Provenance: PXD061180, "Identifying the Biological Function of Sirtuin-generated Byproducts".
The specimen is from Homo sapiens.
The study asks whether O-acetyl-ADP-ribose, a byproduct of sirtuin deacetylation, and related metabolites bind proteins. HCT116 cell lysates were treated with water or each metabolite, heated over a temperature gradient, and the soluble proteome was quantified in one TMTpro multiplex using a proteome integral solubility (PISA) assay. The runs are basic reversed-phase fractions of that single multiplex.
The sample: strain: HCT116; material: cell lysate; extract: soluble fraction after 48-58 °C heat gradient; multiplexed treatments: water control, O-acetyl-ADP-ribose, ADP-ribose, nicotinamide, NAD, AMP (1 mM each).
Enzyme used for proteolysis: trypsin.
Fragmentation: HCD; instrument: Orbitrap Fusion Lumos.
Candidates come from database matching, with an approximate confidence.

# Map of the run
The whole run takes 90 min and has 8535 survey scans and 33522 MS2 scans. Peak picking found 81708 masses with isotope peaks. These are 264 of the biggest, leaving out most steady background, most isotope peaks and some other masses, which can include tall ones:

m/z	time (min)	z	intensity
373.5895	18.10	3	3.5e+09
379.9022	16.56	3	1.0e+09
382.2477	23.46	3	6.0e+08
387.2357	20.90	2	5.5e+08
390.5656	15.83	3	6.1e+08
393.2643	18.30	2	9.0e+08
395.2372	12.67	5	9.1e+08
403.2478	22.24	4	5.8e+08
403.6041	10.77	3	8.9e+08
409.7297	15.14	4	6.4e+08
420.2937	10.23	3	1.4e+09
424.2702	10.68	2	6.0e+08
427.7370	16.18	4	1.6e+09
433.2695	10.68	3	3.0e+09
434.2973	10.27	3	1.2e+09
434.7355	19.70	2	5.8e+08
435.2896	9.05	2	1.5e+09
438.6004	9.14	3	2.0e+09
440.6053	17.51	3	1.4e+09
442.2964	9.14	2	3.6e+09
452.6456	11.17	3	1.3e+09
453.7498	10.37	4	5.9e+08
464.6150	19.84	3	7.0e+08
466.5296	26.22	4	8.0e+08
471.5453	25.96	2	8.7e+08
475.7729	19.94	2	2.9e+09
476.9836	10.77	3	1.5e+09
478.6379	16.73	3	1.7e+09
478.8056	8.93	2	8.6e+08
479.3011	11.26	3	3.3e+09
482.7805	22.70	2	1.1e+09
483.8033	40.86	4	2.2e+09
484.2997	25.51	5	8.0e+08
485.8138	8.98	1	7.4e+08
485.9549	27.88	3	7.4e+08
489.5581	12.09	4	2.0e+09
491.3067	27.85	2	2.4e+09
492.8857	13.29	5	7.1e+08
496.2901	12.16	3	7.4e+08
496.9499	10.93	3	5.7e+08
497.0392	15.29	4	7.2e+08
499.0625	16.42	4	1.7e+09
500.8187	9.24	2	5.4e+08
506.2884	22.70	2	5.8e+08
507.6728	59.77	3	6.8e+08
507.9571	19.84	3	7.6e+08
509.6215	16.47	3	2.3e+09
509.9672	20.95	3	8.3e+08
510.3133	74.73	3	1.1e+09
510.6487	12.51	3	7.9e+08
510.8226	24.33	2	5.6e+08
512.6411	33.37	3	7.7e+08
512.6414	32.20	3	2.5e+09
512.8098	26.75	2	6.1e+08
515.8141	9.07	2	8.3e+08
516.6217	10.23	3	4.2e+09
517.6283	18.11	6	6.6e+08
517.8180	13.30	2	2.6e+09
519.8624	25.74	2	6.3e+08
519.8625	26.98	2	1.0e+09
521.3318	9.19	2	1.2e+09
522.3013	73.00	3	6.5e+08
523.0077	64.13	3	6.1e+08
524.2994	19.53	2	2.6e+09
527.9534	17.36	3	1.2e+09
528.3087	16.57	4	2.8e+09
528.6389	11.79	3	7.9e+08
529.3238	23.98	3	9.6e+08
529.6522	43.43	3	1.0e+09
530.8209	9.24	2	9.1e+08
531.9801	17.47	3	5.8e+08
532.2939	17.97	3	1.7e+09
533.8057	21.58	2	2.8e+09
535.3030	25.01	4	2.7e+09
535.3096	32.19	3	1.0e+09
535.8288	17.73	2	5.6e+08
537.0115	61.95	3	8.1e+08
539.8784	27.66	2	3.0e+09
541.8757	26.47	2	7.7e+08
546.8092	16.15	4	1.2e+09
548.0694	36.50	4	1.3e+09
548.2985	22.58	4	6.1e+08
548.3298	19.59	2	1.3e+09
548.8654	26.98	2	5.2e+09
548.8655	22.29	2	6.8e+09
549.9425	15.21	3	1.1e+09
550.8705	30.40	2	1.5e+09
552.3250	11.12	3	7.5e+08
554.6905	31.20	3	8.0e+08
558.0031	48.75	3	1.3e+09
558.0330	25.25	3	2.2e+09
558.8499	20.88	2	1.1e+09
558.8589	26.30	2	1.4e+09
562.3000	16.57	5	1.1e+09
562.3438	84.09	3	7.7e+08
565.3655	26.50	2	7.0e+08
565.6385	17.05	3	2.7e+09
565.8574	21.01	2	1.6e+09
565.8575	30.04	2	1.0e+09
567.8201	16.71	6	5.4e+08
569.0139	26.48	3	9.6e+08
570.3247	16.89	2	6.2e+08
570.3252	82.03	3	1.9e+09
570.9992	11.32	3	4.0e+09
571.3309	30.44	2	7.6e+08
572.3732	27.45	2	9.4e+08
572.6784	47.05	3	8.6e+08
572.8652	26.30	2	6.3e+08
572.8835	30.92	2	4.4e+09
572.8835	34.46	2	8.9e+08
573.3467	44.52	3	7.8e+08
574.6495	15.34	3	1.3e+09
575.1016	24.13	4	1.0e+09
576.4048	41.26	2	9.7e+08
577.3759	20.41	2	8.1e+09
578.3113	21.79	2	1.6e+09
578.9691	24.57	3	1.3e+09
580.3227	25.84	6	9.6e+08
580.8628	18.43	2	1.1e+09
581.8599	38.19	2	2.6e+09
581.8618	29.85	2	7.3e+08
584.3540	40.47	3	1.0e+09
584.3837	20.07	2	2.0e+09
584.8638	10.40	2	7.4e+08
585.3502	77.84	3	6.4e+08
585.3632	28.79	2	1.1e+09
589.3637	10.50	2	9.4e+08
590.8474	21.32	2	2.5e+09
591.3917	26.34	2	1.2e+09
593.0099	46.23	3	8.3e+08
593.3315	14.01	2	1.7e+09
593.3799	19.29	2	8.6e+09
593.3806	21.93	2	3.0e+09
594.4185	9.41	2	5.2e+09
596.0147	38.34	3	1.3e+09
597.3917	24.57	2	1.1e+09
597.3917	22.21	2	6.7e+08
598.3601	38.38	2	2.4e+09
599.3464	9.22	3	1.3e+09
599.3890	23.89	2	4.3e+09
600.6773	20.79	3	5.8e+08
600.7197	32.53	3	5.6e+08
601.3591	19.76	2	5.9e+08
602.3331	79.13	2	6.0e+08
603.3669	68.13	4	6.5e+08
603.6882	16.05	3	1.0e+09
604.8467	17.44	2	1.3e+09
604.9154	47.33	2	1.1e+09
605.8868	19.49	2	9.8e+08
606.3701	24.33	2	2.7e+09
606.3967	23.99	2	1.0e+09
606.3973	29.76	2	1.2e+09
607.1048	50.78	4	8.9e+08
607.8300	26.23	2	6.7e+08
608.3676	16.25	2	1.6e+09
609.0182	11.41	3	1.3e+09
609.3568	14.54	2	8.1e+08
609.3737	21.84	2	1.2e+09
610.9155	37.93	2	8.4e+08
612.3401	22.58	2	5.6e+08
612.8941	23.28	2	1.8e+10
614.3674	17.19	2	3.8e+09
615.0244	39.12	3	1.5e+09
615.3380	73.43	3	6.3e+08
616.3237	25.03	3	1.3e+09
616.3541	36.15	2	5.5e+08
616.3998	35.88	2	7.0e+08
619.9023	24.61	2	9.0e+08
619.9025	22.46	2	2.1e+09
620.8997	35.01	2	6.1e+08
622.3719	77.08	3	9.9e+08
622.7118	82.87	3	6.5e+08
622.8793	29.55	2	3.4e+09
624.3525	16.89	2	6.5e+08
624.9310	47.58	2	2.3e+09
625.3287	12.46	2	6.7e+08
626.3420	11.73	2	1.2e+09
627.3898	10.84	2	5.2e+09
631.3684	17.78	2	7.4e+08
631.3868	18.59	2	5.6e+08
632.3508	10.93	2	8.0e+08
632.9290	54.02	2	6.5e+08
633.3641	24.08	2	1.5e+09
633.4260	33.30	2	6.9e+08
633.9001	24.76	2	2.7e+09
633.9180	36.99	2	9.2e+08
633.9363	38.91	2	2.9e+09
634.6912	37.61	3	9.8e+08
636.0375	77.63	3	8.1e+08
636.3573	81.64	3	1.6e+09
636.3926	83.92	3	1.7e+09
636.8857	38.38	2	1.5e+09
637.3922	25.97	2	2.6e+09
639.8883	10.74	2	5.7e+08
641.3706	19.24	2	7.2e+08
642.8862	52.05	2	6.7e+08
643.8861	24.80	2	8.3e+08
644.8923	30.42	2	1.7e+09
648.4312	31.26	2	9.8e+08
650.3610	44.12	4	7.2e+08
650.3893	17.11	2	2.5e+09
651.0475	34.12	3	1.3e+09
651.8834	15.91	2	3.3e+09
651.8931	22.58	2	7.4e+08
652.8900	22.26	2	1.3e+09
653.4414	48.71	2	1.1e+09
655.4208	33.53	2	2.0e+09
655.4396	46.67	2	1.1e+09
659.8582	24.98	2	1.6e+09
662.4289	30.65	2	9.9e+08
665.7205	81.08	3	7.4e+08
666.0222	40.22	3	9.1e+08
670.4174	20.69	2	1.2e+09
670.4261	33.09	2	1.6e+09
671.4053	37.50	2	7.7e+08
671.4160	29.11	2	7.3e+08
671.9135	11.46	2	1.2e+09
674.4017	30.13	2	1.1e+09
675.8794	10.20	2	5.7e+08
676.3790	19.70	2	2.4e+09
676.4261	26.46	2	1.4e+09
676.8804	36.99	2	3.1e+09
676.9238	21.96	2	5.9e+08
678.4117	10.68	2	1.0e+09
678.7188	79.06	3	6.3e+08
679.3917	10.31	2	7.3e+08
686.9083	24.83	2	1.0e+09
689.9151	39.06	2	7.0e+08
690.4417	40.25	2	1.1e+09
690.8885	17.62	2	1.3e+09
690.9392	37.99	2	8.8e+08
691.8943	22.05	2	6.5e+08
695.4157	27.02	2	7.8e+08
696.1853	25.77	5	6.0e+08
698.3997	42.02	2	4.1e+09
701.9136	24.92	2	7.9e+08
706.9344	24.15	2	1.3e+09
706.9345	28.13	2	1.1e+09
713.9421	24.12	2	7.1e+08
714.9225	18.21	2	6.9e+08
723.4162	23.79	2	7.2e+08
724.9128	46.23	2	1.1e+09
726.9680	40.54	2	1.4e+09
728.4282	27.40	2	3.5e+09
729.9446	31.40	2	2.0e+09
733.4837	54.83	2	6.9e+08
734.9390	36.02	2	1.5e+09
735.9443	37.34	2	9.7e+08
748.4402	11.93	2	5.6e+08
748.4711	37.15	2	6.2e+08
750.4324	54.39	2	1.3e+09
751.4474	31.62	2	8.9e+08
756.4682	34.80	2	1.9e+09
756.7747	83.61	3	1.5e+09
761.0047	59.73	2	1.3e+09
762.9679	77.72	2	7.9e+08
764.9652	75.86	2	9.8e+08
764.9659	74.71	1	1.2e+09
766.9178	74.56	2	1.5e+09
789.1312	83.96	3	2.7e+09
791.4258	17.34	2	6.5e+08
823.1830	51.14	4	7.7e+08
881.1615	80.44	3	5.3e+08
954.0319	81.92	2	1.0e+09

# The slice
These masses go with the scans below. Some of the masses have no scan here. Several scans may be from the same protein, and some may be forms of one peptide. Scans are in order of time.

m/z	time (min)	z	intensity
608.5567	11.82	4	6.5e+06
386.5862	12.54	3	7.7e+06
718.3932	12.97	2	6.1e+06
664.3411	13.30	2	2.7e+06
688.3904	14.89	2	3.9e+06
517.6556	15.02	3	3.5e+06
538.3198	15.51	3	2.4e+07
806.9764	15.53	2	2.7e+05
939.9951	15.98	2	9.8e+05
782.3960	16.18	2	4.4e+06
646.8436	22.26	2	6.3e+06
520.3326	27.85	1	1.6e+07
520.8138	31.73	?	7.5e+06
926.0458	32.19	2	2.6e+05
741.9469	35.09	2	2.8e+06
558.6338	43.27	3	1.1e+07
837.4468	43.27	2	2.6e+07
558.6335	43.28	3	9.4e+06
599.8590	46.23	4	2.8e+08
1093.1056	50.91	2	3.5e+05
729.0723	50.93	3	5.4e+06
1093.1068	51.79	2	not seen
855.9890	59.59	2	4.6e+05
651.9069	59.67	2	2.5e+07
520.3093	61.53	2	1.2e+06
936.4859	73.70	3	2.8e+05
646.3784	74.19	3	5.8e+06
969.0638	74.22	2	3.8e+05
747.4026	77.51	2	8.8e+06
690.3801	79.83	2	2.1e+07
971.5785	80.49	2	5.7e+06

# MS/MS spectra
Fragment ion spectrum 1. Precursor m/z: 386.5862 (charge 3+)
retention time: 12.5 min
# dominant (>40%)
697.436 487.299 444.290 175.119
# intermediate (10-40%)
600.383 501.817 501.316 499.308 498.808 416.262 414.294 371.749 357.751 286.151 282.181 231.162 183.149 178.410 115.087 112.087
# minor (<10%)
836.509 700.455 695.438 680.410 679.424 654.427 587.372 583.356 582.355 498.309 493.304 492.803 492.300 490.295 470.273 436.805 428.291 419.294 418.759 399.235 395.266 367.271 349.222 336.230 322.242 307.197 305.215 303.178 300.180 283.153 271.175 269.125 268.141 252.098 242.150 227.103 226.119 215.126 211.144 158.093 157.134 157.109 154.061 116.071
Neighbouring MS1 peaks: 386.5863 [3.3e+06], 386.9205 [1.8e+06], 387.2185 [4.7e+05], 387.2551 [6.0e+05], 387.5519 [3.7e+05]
Peak identities: [(175.119, "y1+ +R"), (303.178, "y2+ +Q"), (416.262, "y3+ +L"), (487.299, "y4+ +A"), (600.383, "y5+ +L"), (697.436, "y6+ +P"), (349.222, "y6++"), (231.162, "b1++ +(tmtpro)-R"), (336.230, "b3++ +PL"), (371.749, "b4++ +A"), (428.291, "b5++ +L"), (157.109, "y1-H2O+"), (158.093, "y1-NH3+"), (286.151, "y2-NH3+"), (399.235, "y3-NH3+"), (470.273, "y4-NH3+"), (583.356, "y5-NH3+"), (680.410, "y6-NH3+"), (271.175, "b2-NH3++"), (654.427, "b3-NH3+"), (183.149, "PL-CO internal"), (211.144, "PL internal"), (242.150, "LQ internal"), (282.181, "PLA internal"), (395.266, "PLAL internal"), (112.087, "immonium R-NH3"), (305.215, "tag ion")]
Call: (tmtpro)-RPLALQR (confidence 98%)

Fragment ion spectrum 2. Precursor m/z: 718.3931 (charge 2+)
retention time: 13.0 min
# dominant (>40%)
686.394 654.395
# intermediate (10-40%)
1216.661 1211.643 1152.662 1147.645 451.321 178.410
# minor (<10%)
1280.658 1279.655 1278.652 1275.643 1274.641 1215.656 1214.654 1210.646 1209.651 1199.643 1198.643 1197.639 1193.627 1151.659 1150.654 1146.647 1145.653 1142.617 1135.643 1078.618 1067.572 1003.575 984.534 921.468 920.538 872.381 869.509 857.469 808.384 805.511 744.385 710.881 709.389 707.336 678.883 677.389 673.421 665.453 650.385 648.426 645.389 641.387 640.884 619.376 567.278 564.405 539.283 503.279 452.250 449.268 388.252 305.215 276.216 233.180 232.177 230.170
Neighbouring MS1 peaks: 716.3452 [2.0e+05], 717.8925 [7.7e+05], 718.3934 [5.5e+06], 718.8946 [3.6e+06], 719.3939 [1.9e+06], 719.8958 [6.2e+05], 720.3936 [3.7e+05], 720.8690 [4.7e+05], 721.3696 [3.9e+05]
Peak identities: [(451.321, "y1+ +K(tmtpro)"), (564.405, "y2+ +I"), (665.453, "y3+ +T"), (869.509, "y5+ +GM(ox)"), (984.534, "y6+ +D"), (452.250, "b1+ +(tmtpro)-M(ox)"), (567.278, "b2+ +D"), (872.381, "b5+ +GM(ox)T"), (648.426, "y3-NH3+"), (805.511, "y5-CH4SO+"), (920.538, "y6-CH4SO+"), (503.279, "b2-CH4SO+"), (707.336, "b4-CH4SO+"), (808.384, "b5-CH4SO+"), (921.468, "b6-CH4SO+"), (539.283, "a2+"), (686.394, "precursor-CH4SO++"), (709.389, "precursor-H2O++"), (305.215, "tag ion")]
Call: (tmtpro)-M(ox)DGM(ox)TIK(tmtpro) (confidence 90%)

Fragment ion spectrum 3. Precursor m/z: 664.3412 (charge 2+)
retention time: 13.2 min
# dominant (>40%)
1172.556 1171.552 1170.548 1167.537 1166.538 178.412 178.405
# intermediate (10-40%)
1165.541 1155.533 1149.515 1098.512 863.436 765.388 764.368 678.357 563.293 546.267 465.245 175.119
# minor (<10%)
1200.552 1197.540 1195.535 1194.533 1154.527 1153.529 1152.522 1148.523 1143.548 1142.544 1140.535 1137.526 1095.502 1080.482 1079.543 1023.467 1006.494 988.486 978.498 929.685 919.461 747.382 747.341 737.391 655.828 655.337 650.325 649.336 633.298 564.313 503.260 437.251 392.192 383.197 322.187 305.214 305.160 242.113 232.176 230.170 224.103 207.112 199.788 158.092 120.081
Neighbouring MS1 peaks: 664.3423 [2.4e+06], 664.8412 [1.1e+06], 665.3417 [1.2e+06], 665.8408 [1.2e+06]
Peak identities: [(175.119, "y1+ +R"), (322.187, "y2+ +F"), (563.293, "y5+ +PGS"), (650.325, "y6+ +S"), (764.368, "y7+ +N"), (863.436, "y8+ +V"), (465.245, "b1+ +(tmtpro)-C(cam)"), (564.313, "b2+ +V"), (678.357, "b3+ +N"), (765.388, "b4+ +S"), (919.461, "b6+ +PG"), (1006.494, "b7+ +S"), (158.092, "y1-NH3+"), (305.160, "y2-NH3+"), (392.192, "y3-NH3+"), (546.267, "y5-NH3+"), (633.298, "y6-NH3+"), (747.341, "y7-NH3+"), (747.382, "b4-H2O+"), (988.486, "b7-H2O+"), (437.251, "a1+"), (737.391, "a4+"), (978.498, "a7+"), (655.337, "precursor-H2O++"), (655.828, "precursor-NH3++"), (224.103, "SPG-H2O internal"), (242.113, "SPG internal"), (120.081, "immonium F"), (305.214, "tag ion")]
Call: (tmtpro)-C(cam)VNSPGSFR (confidence 99%)

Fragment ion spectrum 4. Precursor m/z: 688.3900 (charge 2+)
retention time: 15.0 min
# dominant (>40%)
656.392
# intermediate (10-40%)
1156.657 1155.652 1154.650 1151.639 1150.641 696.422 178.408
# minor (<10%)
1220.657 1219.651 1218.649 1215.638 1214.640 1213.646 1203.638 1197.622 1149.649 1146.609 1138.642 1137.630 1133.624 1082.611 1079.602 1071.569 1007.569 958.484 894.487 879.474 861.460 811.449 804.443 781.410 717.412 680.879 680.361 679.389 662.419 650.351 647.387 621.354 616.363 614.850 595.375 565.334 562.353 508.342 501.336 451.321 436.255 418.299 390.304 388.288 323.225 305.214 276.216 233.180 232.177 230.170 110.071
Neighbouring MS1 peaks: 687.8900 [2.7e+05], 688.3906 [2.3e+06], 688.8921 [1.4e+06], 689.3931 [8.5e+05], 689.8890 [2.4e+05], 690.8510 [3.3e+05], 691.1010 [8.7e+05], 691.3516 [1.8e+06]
Peak identities: [(451.321, "y1+ +K(tmtpro)"), (508.342, "y2+ +G"), (595.375, "y3+ +S"), (696.422, "y4+ +T"), (811.449, "y5+ +D"), (958.484, "y6+ +M(ox)"), (418.299, "b1+ +(tmtpro)-L"), (565.334, "b2+ +M(ox)"), (680.361, "b3+ +D"), (781.410, "b4+ +T"), (894.487, "y6-CH4SO+"), (501.336, "b2-CH4SO+"), (616.363, "b3-CH4SO+"), (717.412, "b4-CH4SO+"), (804.443, "b5-CH4SO+"), (861.460, "b6-CH4SO+"), (390.304, "a1+"), (656.392, "precursor-CH4SO++"), (679.389, "precursor-H2O++"), (305.214, "tag ion")]
Call: (tmtpro)-LM(ox)DTSGK(tmtpro) (confidence 90%)

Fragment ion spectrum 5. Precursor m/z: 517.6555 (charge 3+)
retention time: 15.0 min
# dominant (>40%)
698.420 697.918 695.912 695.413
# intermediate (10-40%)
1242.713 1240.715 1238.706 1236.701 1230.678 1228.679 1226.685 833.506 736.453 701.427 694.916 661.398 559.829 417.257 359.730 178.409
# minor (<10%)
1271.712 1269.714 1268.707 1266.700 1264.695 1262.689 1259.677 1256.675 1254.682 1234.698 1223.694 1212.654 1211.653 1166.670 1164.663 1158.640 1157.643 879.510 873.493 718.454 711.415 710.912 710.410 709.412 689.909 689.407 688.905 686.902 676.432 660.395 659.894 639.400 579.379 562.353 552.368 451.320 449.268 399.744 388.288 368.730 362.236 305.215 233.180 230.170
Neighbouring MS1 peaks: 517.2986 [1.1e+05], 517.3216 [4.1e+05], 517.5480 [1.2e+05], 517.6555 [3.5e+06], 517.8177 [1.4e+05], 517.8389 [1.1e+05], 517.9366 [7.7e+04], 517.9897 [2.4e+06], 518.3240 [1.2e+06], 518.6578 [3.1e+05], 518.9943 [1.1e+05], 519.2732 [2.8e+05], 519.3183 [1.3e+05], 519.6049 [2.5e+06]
Peak identities: [(451.320, "y1+ +K(tmtpro)"), (552.368, "y2+ +T"), (639.400, "y3+ +S"), (736.453, "y4+ +P"), (368.730, "y4++"), (833.506, "y5+ +P"), (417.257, "y5++"), (362.236, "b1+ +(tmtpro)-G"), (449.268, "b2+ +S"), (562.353, "b3+ +L"), (718.454, "b4+ +R"), (359.730, "b4++"), (701.427, "b4-NH3+"), (399.744, "b5-NH3++"), (305.215, "tag ion")]
Call: (tmtpro)-GSLRPPSTK(tmtpro) (confidence 99%)

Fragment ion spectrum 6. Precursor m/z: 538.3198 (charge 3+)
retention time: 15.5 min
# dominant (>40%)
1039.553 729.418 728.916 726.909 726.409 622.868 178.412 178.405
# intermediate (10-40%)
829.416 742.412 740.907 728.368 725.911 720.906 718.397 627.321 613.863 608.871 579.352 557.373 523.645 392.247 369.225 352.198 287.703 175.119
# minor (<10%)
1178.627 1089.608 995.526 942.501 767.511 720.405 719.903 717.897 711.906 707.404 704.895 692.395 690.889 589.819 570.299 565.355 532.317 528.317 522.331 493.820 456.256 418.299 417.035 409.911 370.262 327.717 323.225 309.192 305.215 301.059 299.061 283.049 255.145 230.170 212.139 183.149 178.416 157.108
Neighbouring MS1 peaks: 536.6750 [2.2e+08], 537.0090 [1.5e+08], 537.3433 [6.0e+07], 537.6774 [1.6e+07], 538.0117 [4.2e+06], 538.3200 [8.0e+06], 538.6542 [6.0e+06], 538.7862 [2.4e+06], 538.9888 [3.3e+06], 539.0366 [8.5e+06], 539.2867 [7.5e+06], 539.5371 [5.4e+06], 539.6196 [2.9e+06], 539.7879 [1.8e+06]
Peak identities: [(175.119, "y1+ +R"), (369.225, "y3+ +PP"), (456.256, "y4+ +S"), (570.299, "y5+ +N"), (627.321, "y6+ +G"), (728.368, "y7+ +T"), (829.416, "y8+ +T"), (942.501, "y9+ +I"), (1039.553, "y10+ +P"), (418.299, "b1+ +(tmtpro)-I"), (287.703, "b2++ +R"), (493.820, "b6++"), (522.331, "b7++ +G"), (579.352, "b8++ +N"), (622.868, "b9++ +S"), (157.108, "y1-H2O+"), (255.145, "y2-NH3+"), (352.198, "y3-NH3+"), (1178.627, "y11-NH3+"), (589.819, "y11-NH3++"), (557.373, "b2-NH3+"), (327.717, "b3-NH3++"), (767.511, "b4-NH3+"), (613.863, "b9-H2O++"), (532.317, "precursor-H2O+++"), (305.215, "tag ion")]
Call: (tmtpro)-IRPITTGNSPPR (confidence 99%)

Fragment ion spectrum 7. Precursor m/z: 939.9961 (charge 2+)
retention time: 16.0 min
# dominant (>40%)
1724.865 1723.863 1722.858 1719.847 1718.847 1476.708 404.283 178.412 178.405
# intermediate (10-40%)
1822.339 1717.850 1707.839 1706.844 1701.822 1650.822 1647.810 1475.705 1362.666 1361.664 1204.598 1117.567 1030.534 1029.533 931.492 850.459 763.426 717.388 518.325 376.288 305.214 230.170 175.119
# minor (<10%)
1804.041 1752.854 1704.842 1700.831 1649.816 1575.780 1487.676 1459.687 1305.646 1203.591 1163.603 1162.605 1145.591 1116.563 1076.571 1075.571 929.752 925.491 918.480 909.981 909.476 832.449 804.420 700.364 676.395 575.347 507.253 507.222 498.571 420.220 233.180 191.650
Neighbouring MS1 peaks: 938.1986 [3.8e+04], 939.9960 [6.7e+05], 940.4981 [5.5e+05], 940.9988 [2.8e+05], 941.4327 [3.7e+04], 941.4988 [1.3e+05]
Peak identities: [(175.119, "y1+ +R"), (420.220, "y4+ +TSG"), (507.253, "y5+ +S"), (717.388, "y7+ +PL"), (804.420, "y8+ +S"), (1029.533, "y10+ +PQ"), (1116.563, "y11+ +S"), (1203.591, "y12+ +S"), (1361.664, "y14+ +GT"), (1475.705, "y15+ +N"), (404.283, "b1+ +(tmtpro)-V"), (518.325, "b2+ +N"), (575.347, "b3+ +G"), (676.395, "b4+ +T"), (763.426, "b5+ +S"), (850.459, "b6+ +S"), (1075.571, "b8+ +PQ"), (1162.605, "b9+ +S"), (700.364, "y7-NH3+"), (832.449, "b6-H2O+"), (376.288, "a1+"), (305.214, "tag ion"), (1076.571, "b8+ 13C"), (1163.603, "b9+ 13C")]
Call: (tmtpro)-VNGTSSPQSPLSTSGR (confidence 99%)

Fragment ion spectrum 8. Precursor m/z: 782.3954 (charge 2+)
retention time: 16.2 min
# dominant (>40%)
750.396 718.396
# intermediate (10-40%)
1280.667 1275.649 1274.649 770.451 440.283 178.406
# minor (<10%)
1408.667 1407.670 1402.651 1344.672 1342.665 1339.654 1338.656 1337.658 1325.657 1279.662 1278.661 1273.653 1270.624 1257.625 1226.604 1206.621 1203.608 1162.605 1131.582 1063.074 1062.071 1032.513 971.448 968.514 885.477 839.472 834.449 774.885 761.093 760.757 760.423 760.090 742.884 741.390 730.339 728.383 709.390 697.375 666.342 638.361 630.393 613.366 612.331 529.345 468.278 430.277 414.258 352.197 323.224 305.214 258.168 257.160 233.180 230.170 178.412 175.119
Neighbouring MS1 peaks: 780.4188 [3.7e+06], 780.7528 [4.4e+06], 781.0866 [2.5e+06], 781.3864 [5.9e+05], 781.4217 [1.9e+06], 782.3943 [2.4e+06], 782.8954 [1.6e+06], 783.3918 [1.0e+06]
Peak identities: [(175.119, "y1+ +R"), (430.277, "y4+ +GVV"), (529.345, "y5+ +V"), (630.393, "y6+ +T"), (834.449, "y8+ +GM(ox)"), (468.278, "b1+ +(tmtpro)-Y"), (730.339, "b3+ +M(ox)D"), (257.160, "y2-NH3+"), (613.366, "y6-NH3+"), (770.451, "y8-CH4SO+"), (885.477, "y9-CH4SO+"), (1032.513, "y10-CH4SO+"), (666.342, "b3-CH4SO+"), (971.448, "b6-CH4SO+"), (1226.604, "b9-CH4SO+"), (440.283, "a1+"), (750.396, "precursor-CH4SO++"), (305.214, "tag ion")]
Call: (tmtpro)-YM(ox)DGM(ox)TVGVVR (confidence 90%)

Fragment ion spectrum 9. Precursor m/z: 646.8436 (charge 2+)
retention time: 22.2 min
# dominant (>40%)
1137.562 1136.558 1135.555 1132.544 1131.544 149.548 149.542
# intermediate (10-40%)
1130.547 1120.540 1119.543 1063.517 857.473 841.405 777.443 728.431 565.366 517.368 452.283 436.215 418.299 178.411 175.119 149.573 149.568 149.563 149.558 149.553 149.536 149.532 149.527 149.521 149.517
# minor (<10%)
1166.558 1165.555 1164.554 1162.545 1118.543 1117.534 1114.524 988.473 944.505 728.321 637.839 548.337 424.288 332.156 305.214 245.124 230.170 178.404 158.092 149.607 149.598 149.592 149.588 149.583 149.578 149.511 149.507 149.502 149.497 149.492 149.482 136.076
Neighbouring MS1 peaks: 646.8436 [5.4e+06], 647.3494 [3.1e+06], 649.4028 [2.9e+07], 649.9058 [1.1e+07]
Peak identities: [(175.119, "y1+ +R"), (436.215, "y4+ +SSS"), (728.321, "y6+ +YE"), (841.405, "y7+ +L"), (452.283, "b1+ +(tmtpro)-F"), (565.366, "b2+ +L"), (728.431, "b3+ +Y"), (857.473, "b4+ +E"), (944.505, "b5+ +S"), (158.092, "y1-NH3+"), (245.124, "y2-NH3+"), (332.156, "y3-NH3+"), (424.288, "a1+"), (637.839, "precursor-H2O++"), (136.076, "immonium Y"), (305.214, "tag ion")]
Call: (tmtpro)-FLYESSSR (confidence 99%)

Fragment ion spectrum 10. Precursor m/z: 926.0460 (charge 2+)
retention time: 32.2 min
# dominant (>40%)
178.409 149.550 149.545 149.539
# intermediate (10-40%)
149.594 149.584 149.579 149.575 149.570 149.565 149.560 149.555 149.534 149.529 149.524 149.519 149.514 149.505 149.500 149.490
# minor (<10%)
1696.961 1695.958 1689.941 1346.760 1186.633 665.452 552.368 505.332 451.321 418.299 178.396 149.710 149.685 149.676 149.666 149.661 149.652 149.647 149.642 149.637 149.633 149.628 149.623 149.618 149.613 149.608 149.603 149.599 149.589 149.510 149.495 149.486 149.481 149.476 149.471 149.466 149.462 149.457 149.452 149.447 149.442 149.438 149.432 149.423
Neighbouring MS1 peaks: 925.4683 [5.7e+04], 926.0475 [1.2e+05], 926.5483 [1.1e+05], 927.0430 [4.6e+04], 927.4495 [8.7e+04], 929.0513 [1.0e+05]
Peak identities: [(451.321, "y1+ +K(tmtpro)"), (552.368, "y2+ +T"), (665.452, "y3+ +L"), (1346.760, "y9+"), (418.299, "b1+ +(tmtpro)-L"), (505.332, "b2+ +S"), (1186.633, "b8+")]
Call: (tmtpro)-LSPENNQVLTK(tmtpro) (confidence 90%)

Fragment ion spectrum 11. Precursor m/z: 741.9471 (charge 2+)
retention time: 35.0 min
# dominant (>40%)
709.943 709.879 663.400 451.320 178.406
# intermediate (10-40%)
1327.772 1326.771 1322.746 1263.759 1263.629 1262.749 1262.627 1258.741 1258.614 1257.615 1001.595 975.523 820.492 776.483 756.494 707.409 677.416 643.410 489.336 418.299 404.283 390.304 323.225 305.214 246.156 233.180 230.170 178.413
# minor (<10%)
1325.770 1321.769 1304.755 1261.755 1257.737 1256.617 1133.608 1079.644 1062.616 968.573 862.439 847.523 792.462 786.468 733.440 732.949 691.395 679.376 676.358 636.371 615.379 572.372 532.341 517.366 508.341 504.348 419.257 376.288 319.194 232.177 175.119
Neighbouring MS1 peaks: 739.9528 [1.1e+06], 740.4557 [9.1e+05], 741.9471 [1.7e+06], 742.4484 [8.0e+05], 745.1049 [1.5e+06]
Peak identities: [(451.320, "y1+ +K(tmtpro)"), (663.400, "y3+ +PD"), (776.483, "y4+ +I"), (847.523, "y5+ +A"), (418.299, "b1+ +(tmtpro)-L"), (489.336, "b2+ +A"), (636.371, "b3+ +M(ox)"), (707.409, "b4+ +A"), (820.492, "b5+ +I"), (1001.595, "y7-CH4SO+"), (572.372, "b3-CH4SO+"), (643.410, "b4-CH4SO+"), (756.494, "b5-CH4SO+"), (968.573, "b7-CH4SO+"), (390.304, "a1+"), (709.943, "precursor-CH4SO++"), (733.440, "precursor-NH3++"), (305.214, "tag ion")]
Call: (tmtpro)-LAM(ox)AIPDK(tmtpro) (confidence 99%)

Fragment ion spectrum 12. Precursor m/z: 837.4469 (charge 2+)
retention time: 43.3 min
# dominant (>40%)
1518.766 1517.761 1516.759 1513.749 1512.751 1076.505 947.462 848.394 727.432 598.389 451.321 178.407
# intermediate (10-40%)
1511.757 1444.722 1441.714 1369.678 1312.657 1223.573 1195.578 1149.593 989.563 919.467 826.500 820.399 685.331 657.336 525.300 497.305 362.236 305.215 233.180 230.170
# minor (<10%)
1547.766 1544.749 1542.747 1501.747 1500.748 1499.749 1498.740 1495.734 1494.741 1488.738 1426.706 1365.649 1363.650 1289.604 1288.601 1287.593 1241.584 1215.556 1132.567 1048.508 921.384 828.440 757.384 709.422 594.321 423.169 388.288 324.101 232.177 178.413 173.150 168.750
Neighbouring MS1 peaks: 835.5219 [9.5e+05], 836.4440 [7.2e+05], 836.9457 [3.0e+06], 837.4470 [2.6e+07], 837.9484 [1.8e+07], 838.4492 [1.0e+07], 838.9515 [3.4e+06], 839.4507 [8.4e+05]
Peak identities: [(451.321, "y1+ +K(tmtpro)"), (598.389, "y2+ +F"), (727.432, "y3+ +E"), (826.500, "y4+ +V"), (989.563, "y5+ +Y"), (1149.593, "y6+ +C(cam)"), (1312.657, "y7+ +Y"), (362.236, "b1+ +(tmtpro)-G"), (525.300, "b2+ +Y"), (685.331, "b3+ +C(cam)"), (848.394, "b4+ +Y"), (947.462, "b5+ +V"), (1076.505, "b6+ +E"), (1223.573, "b7+ +F"), (709.422, "y3-H2O+"), (1132.567, "y6-NH3+"), (497.305, "a2+"), (657.336, "a3+"), (820.399, "a4+"), (919.467, "a5+"), (1048.508, "a6+"), (1195.578, "a7+"), (828.440, "precursor-H2O++"), (324.101, "YC(cam) internal"), (423.169, "C(cam)YV internal"), (305.215, "tag ion")]
Call: (tmtpro)-GYC(cam)YVEFK(tmtpro) (confidence 99%)

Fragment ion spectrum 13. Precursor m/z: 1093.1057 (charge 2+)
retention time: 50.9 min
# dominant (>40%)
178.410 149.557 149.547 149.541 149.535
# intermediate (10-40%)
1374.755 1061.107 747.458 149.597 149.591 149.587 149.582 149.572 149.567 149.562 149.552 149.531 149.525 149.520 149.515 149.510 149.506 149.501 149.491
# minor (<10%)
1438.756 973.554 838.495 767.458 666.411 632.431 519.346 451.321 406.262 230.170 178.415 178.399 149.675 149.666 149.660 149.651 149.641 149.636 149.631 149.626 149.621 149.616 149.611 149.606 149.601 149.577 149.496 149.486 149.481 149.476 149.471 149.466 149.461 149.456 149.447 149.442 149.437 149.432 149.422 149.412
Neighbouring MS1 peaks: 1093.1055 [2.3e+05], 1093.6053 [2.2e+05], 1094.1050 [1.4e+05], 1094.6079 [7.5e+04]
Peak identities: [(451.321, "y1+ +K(tmtpro)"), (666.411, "y3+ +TN"), (767.458, "y4+ +T"), (838.495, "y5+ +A"), (1438.756, "y10+"), (406.262, "b1+ +(tmtpro)-T"), (519.346, "b2+ +L"), (632.431, "b3+ +I"), (747.458, "b4+ +D"), (973.554, "b6+ +PE"), (1374.755, "y10-CH4SO+"), (1061.107, "precursor-CH4SO++")]
Call: (tmtpro)-TLIDPENM(ox)LATTNK(tmtpro) (confidence 90%)

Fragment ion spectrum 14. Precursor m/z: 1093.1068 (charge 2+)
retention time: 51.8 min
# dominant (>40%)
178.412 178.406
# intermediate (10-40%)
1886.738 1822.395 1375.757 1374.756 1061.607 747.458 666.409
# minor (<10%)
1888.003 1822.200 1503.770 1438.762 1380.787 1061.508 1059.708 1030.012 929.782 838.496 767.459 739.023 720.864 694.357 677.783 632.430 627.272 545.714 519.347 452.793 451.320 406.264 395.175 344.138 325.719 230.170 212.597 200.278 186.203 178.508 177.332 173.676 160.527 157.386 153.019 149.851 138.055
The same precursor as scan 13. Recurring here: that scan's b2+, b3+, b4+, y1+, y3+, y4+, y5+ and y10+.
Peak identities: [(451.320, "y1+ +K(tmtpro)"), (666.409, "y3+ +TN"), (767.459, "y4+ +T"), (838.496, "y5+ +A"), (1438.762, "y10+"), (406.264, "b1+ +(tmtpro)-T"), (519.347, "b2+ +L"), (632.430, "b3+ +I"), (747.458, "b4+ +D"), (1374.756, "y10-CH4SO+"), (1375.757, "y10-CH4SO+ 13C")]
Call: (tmtpro)-TLIDPENM(ox)LATTNK(tmtpro) (confidence 99%)

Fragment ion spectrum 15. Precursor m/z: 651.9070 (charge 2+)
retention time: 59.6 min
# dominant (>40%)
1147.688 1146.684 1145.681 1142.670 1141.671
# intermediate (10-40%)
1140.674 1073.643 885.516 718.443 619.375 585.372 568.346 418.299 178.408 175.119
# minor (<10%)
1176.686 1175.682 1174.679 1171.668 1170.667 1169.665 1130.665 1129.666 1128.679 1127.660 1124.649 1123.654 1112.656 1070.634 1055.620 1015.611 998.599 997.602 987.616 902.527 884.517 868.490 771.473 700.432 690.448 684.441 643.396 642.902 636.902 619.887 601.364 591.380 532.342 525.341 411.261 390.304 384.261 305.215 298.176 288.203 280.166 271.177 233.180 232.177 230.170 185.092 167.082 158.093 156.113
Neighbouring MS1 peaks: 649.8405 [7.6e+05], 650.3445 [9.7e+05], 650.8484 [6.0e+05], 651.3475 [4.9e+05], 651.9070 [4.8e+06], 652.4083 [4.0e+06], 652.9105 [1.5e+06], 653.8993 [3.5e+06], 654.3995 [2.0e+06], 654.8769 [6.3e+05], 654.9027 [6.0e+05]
Peak identities: [(175.119, "y1+ +R"), (288.203, "y2+ +L"), (585.372, "y5+ +PSI"), (684.441, "y6+ +V"), (771.473, "y7+ +S"), (885.516, "y8+ +N"), (418.299, "b1+ +(tmtpro)-L"), (532.342, "b2+ +N"), (619.375, "b3+ +S"), (718.443, "b4+ +V"), (902.527, "b6+ +PS"), (1015.611, "b7+ +I"), (158.093, "y1-NH3+"), (271.177, "y2-NH3+"), (384.261, "y3-NH3+"), (568.346, "y5-NH3+"), (868.490, "y8-NH3+"), (601.364, "b3-H2O+"), (700.432, "b4-H2O+"), (884.517, "b6-H2O+"), (997.602, "b7-H2O+"), (390.304, "a1+"), (591.380, "a3+"), (690.448, "a4+"), (987.616, "a7+"), (642.902, "precursor-H2O++"), (643.396, "precursor-NH3++"), (280.166, "PSI-H2O internal"), (298.176, "PSI internal"), (411.261, "PSIL internal"), (305.215, "tag ion")]
Call: (tmtpro)-LNSVPSILR (confidence 99%)

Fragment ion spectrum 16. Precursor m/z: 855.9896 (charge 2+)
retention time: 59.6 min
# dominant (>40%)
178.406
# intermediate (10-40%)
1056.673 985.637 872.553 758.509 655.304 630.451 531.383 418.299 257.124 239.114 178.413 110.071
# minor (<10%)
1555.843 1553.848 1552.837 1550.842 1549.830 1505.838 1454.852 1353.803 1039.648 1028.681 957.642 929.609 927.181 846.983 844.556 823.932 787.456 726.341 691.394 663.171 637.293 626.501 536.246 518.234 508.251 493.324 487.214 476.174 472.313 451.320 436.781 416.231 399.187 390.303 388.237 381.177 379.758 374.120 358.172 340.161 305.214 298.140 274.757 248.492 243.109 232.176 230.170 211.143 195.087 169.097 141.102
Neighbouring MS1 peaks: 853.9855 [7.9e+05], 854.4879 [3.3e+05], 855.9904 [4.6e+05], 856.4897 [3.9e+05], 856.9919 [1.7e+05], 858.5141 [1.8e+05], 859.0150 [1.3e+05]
Peak identities: [(257.124, "y2+ +HT"), (358.172, "y3+ +T"), (487.214, "y4+ +E"), (655.304, "y6+ +PA"), (726.341, "y7+ +A"), (418.299, "b1+ +(tmtpro)-L"), (531.383, "b2+ +L"), (630.451, "b3+ +V"), (758.509, "b4+ +Q"), (872.553, "b5+ +N"), (985.637, "b6+ +L"), (1056.673, "b7+ +A"), (1353.803, "b10+ +PAE"), (1454.852, "b11+ +T"), (239.114, "y2-H2O+"), (340.161, "y3-H2O+"), (637.293, "y6-H2O+"), (1039.648, "b7-NH3+"), (787.456, "b12-H2O++"), (390.303, "a1+"), (844.556, "a5+"), (957.642, "a6+"), (1028.681, "a7+"), (846.983, "precursor-H2O++"), (141.102, "AP-CO internal"), (169.097, "AP internal"), (243.109, "QN internal"), (298.140, "PAE internal"), (399.187, "PAET internal"), (536.246, "PAETH internal"), (110.071, "immonium H"), (305.214, "tag ion")]
Call: (tmtpro)-LLVQNLAPAETHT (confidence 99%)

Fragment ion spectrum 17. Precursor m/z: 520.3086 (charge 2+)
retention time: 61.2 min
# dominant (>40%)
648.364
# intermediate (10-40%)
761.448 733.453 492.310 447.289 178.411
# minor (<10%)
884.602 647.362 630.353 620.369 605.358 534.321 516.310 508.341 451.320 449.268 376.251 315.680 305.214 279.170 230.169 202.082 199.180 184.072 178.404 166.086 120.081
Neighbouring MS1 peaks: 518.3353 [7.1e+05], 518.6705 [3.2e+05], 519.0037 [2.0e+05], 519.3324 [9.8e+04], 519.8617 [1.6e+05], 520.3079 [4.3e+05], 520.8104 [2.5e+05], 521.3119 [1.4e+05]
Peak identities: [(166.086, "y1+ +F"), (279.170, "y2+ +L"), (534.321, "y5+ +AAL"), (648.364, "b4+"), (761.448, "b5+ +L"), (630.353, "b4-H2O+"), (620.369, "a4+"), (733.453, "a5+"), (120.081, "immonium F"), (305.214, "tag ion")]
Call: (tmtpro)-SNAALLF (confidence 65%); else (tmtpro)-NSAALLF (confidence 10%)

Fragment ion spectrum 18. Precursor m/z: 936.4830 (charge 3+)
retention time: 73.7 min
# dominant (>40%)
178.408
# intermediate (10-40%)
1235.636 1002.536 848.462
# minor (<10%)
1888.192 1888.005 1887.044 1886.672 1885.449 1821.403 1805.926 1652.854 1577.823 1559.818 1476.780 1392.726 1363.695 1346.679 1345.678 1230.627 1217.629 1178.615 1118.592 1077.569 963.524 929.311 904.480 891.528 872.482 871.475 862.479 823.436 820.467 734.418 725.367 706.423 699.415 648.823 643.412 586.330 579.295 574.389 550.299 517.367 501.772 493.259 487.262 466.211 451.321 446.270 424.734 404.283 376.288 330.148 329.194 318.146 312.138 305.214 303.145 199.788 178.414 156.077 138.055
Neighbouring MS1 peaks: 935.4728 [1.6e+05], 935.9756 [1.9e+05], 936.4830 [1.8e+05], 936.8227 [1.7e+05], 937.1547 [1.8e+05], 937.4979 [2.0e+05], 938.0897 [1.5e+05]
Peak identities: [(329.194, "y3+ +GPR"), (487.262, "y5+ +GT"), (586.330, "y6+ +V"), (699.415, "y7+ +L"), (862.479, "y8+ +Y"), (963.524, "y9+ +T"), (1077.569, "y10+ +N"), (1178.615, "y11+ +T"), (1235.636, "y12+ +G"), (1363.695, "y13+ +Q"), (1476.780, "y14+ +L"), (1577.823, "y15+ +T"), (1805.926, "y17+ +PM"), (404.283, "b1+ +(tmtpro)-V"), (517.367, "b2+ +L"), (574.389, "b3+ +G"), (734.418, "b4+ +C(cam)"), (848.462, "b5+ +N"), (1002.536, "b7+ +PG"), (1230.627, "b9+ +PM"), (1217.629, "y12-H2O+"), (1345.678, "y13-H2O+"), (1346.679, "y13-NH3+"), (1559.818, "y15-H2O+"), (376.288, "a1+"), (706.423, "a4+"), (820.467, "a5+"), (312.138, "PMT-H2O internal"), (330.148, "PMT internal"), (305.214, "tag ion")]
Call: (tmtpro)-VLGC(cam)NPGPMTLQGTNTYLVGTGPR (confidence 90%)

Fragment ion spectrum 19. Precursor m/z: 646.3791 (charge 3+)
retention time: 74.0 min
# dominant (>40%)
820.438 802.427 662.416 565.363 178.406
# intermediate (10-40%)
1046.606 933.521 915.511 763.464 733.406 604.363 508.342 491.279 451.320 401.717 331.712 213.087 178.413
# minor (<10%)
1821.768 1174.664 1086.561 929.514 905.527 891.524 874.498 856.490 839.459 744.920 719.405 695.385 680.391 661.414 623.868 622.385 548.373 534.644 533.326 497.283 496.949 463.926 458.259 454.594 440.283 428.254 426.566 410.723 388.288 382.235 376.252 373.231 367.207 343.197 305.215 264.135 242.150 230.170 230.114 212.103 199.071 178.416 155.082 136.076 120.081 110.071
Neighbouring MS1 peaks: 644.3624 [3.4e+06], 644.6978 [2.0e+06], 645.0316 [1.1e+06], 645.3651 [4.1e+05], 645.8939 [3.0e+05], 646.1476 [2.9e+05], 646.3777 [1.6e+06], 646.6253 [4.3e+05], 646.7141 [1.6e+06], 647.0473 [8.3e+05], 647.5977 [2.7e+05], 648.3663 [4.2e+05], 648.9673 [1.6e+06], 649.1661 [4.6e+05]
Peak identities: [(451.320, "y1+ +K(tmtpro)"), (508.342, "y2+ +G"), (565.363, "y3+ +G"), (662.416, "y4+ +P"), (331.712, "y4++"), (763.464, "y5+ +T"), (382.235, "y5++"), (891.524, "y6+ +Q"), (376.252, "b1+ +(tmtpro)-A"), (491.279, "b2+ +D"), (604.363, "b3+ +L"), (733.406, "b4+ +E"), (820.438, "b5+ +S"), (933.521, "b6+ +L"), (1046.606, "b7+ +L"), (1174.664, "b8+ +Q"), (373.231, "y5-H2O++"), (874.498, "y6-NH3+"), (802.427, "b5-H2O+"), (915.511, "b6-H2O+"), (905.527, "a6+"), (155.082, "PG internal"), (212.103, "PGG internal"), (230.114, "QT internal"), (242.150, "LQ internal"), (343.197, "LQT internal"), (305.215, "tag ion")]
Call: (tmtpro)-ADLESLLQTPGGK(tmtpro) (confidence 99%)

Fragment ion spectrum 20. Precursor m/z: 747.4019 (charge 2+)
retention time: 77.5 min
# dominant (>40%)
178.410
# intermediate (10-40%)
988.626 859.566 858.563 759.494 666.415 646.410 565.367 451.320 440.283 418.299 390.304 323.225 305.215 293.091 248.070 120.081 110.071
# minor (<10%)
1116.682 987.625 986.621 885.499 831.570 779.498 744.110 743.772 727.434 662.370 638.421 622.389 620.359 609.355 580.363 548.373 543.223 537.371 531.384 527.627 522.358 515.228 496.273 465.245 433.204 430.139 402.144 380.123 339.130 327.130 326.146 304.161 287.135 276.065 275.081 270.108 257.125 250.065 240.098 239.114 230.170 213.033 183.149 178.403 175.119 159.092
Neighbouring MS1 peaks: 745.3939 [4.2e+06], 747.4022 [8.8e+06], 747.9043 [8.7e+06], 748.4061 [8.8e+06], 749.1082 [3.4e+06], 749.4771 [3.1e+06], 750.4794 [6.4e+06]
Peak identities: [(293.091, "y2+ +C(cam)N"), (380.123, "y3+ +S"), (418.299, "b1+ +(tmtpro)-L"), (531.384, "b2+ +L"), (646.410, "b3+ +D"), (759.494, "b4+ +L"), (858.563, "b5+ +V"), (986.621, "b6+ +Q"), (275.081, "y2-H2O+"), (276.065, "y2-NH3+"), (390.304, "a1+"), (305.215, "tag ion"), (987.625, "b6+ 13C")]
Call: (tmtpro)-LLDLVQQSC(cam)N (confidence 99%)

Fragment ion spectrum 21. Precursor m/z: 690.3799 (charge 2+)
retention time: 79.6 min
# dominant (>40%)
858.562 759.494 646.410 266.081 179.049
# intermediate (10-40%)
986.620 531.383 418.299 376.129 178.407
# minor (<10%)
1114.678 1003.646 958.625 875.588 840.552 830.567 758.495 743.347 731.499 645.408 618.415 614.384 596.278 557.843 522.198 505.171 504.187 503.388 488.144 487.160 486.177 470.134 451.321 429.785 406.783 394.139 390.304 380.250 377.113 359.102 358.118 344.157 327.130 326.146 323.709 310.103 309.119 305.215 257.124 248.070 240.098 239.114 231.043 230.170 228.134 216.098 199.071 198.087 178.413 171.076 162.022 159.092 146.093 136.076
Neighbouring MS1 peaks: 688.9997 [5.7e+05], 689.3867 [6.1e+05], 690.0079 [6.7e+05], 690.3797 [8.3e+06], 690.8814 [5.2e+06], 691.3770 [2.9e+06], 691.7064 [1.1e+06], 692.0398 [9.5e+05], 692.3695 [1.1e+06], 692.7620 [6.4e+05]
Compared with scan 20, the neutral mass is about 114.04 Da lighter. Shared peaks include that scan's b1+, b2+, b3+, b4+, b5+ and b6+. Shifted by that mass: scan 20's y2+ to 179.049 (y1+ here), y3+ to 266.081 (y2+ here).
Peak identities: [(179.049, "y1+ +C(cam)"), (266.081, "y2+ +S"), (394.139, "y3+ +Q"), (522.198, "y4+ +Q"), (418.299, "b1+ +(tmtpro)-L"), (531.383, "b2+ +L"), (646.410, "b3+ +D"), (759.494, "b4+ +L"), (858.562, "b5+ +V"), (986.620, "b6+ +Q"), (1114.678, "b7+ +Q"), (248.070, "y2-H2O+"), (376.129, "y3-H2O+"), (377.113, "y3-NH3+"), (504.187, "y4-H2O+"), (505.171, "y4-NH3+"), (840.552, "b5-H2O+"), (390.304, "a1+"), (503.388, "a2+"), (618.415, "a3+"), (731.499, "a4+"), (830.567, "a5+"), (958.625, "a6+"), (198.087, "QS-H2O internal"), (216.098, "QS internal"), (228.134, "VQ internal"), (257.124, "QQ internal"), (326.146, "QQS-H2O internal"), (344.157, "QQS internal"), (305.215, "tag ion")]
Call: (tmtpro)-LLDLVQQSC(cam) (confidence 99%)

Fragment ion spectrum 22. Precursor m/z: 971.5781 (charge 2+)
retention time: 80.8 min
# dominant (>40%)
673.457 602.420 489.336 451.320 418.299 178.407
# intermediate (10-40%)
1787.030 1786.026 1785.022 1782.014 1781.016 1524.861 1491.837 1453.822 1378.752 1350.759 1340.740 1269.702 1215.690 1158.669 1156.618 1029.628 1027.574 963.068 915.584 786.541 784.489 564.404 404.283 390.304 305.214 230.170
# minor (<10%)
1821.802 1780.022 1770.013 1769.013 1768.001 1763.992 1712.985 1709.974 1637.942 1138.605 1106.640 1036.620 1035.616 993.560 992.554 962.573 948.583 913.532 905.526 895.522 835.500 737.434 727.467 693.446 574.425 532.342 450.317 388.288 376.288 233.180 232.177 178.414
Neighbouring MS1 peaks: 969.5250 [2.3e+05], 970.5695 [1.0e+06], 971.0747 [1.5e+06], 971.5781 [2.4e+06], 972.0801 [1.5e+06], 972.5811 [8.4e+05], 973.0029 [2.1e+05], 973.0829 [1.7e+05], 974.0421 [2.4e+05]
Peak identities: [(451.320, "y1+ +K(tmtpro)"), (564.404, "y2+ +I"), (727.467, "y3+ +Y"), (784.489, "y4+ +G"), (913.532, "y5+ +E"), (1027.574, "y6+ +N"), (1156.618, "y7+ +E"), (1269.702, "y8+ +L"), (1340.740, "y9+ +A"), (1453.822, "y10+ +L"), (1524.861, "y11+ +A"), (418.299, "b1+ +(tmtpro)-L"), (489.336, "b2+ +A"), (602.420, "b3+ +L"), (673.457, "b4+ +A"), (786.541, "b5+ +L"), (915.584, "b6+ +E"), (1029.628, "b7+ +N"), (1158.669, "b8+ +E"), (1215.690, "b9+ +G"), (1378.752, "b10+ +Y"), (1491.837, "b11+ +I"), (895.522, "y5-H2O+"), (1138.605, "y7-H2O+"), (390.304, "a1+"), (574.425, "a3+"), (1350.759, "a10+"), (962.573, "precursor-H2O++"), (963.068, "precursor-NH3++"), (305.214, "tag ion")]
Call: (tmtpro)-LALALENEGYIK(tmtpro) (confidence 99%)
Probable second peptide in the scan: (tmtpro)-VQFGVLSPDELK(tmtpro) (2+), giving b2+ 532.342, y3+ 693.446, b5+ 835.500, y5+ 905.526, b6+ 948.583, y6+ 992.554, b7+ 1035.616

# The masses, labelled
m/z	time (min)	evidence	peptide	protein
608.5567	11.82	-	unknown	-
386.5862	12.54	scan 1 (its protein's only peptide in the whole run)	(tmtpro)-RPLALQR	RRP9 (rests on one peptide)
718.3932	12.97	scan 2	(tmtpro)-M(ox)DGM(ox)TIK(tmtpro)	SART3
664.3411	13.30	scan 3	(tmtpro)-C(cam)VNSPGSFR	FBLN1
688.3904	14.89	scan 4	(tmtpro)-LM(ox)DTSGK(tmtpro)	RPA1
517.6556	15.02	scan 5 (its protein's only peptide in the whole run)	(tmtpro)-GSLRPPSTK(tmtpro)	NHSL1 (or a close relative) (rests on one peptide)
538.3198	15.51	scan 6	(tmtpro)-IRPITTGNSPPR	RPA1
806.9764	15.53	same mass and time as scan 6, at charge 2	(tmtpro)-IRPITTGNSPPR	RPA1
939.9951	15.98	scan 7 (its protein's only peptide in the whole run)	(tmtpro)-VNGTSSPQSPLSTSGR	PPP1R13B (rests on one peptide)
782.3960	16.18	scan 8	(tmtpro)-YM(ox)DGM(ox)TVGVVR	FBLN1
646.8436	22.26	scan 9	(tmtpro)-FLYESSSR	NCAPG2
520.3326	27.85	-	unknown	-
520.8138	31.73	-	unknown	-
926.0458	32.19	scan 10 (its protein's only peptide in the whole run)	(tmtpro)-LSPENNQVLTK(tmtpro)	TAF12 (rests on one peptide)
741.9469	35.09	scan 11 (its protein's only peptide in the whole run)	(tmtpro)-LAM(ox)AIPDK(tmtpro)	GBE1 (rests on one peptide)
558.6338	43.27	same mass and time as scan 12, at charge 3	(tmtpro)-GYC(cam)YVEFK(tmtpro)	SART3
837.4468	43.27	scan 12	(tmtpro)-GYC(cam)YVEFK(tmtpro)	SART3
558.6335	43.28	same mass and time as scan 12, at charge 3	(tmtpro)-GYC(cam)YVEFK(tmtpro)	SART3
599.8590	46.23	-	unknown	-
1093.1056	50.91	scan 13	(tmtpro)-TLIDPENM(ox)LATTNK(tmtpro)	PPP4R3B
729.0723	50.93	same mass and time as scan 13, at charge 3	(tmtpro)-TLIDPENM(ox)LATTNK(tmtpro)	PPP4R3B
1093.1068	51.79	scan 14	(tmtpro)-TLIDPENM(ox)LATTNK(tmtpro)	PPP4R3B
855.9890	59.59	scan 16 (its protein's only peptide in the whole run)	(tmtpro)-LLVQNLAPAETHT	INPP1 (rests on one peptide)
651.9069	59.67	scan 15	(tmtpro)-LNSVPSILR	PPP4R3B
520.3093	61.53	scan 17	(tmtpro)-SNAALLF (uncertain)	NCAPG2, if the peptide is right
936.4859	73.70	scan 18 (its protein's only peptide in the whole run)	(tmtpro)-VLGC(cam)NPGPMTLQGTNTYLVGTGPR	LACTB2 (rests on one peptide)
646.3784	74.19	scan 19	(tmtpro)-ADLESLLQTPGGK(tmtpro)	NCAPG2
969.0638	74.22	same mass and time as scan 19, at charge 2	(tmtpro)-ADLESLLQTPGGK(tmtpro)	NCAPG2
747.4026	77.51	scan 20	(tmtpro)-LLDLVQQSC(cam)N	SNU13
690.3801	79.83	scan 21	(tmtpro)-LLDLVQQSC(cam)	SNU13
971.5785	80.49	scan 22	(tmtpro)-LALALENEGYIK(tmtpro)	PPP4R3B (or a close relative)

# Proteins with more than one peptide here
- Scans 2 and 12: 2 peptides of Spliceosome associated factor 3, U4/U6 recycling protein (SART3, Q15020). These scans cover residues 747-754 and 861-867 of its 963 residues.
- Scans 3 and 8: 2 peptides of Fibulin-1 (FBLN1, P23142). These scans cover residues 373-381 and 651-661 of its 703 residues.
- Scans 4 and 6: 2 peptides of Replication protein A 70 kDa DNA-binding subunit (RPA1, P27694). These scans cover residues 30-41 and 348-354 of its 616 residues.
- Scans 9 and 19: 2 peptides of Condensin-2 complex subunit G2 (NCAPG2, Q86XI2). These scans cover residues 797-809 and 1128-1135 of its 1143 residues. Scan 17 may belong here too.
- Scans 13, 14, 15 and 22: 3 peptides of Serine/threonine-protein phosphatase 4 regulatory subunit 3B (PPP4R3B, Q5MIZ7). These scans cover residues 162-173, 443-456 and 690-698 of its 849 residues. 1 of the peptides could also come from a close relative.
- Scans 20 and 21: 2 peptides of NHP2-like protein 1 (SNU13, P55769). These scans cover residues 22-31 of its 128 residues.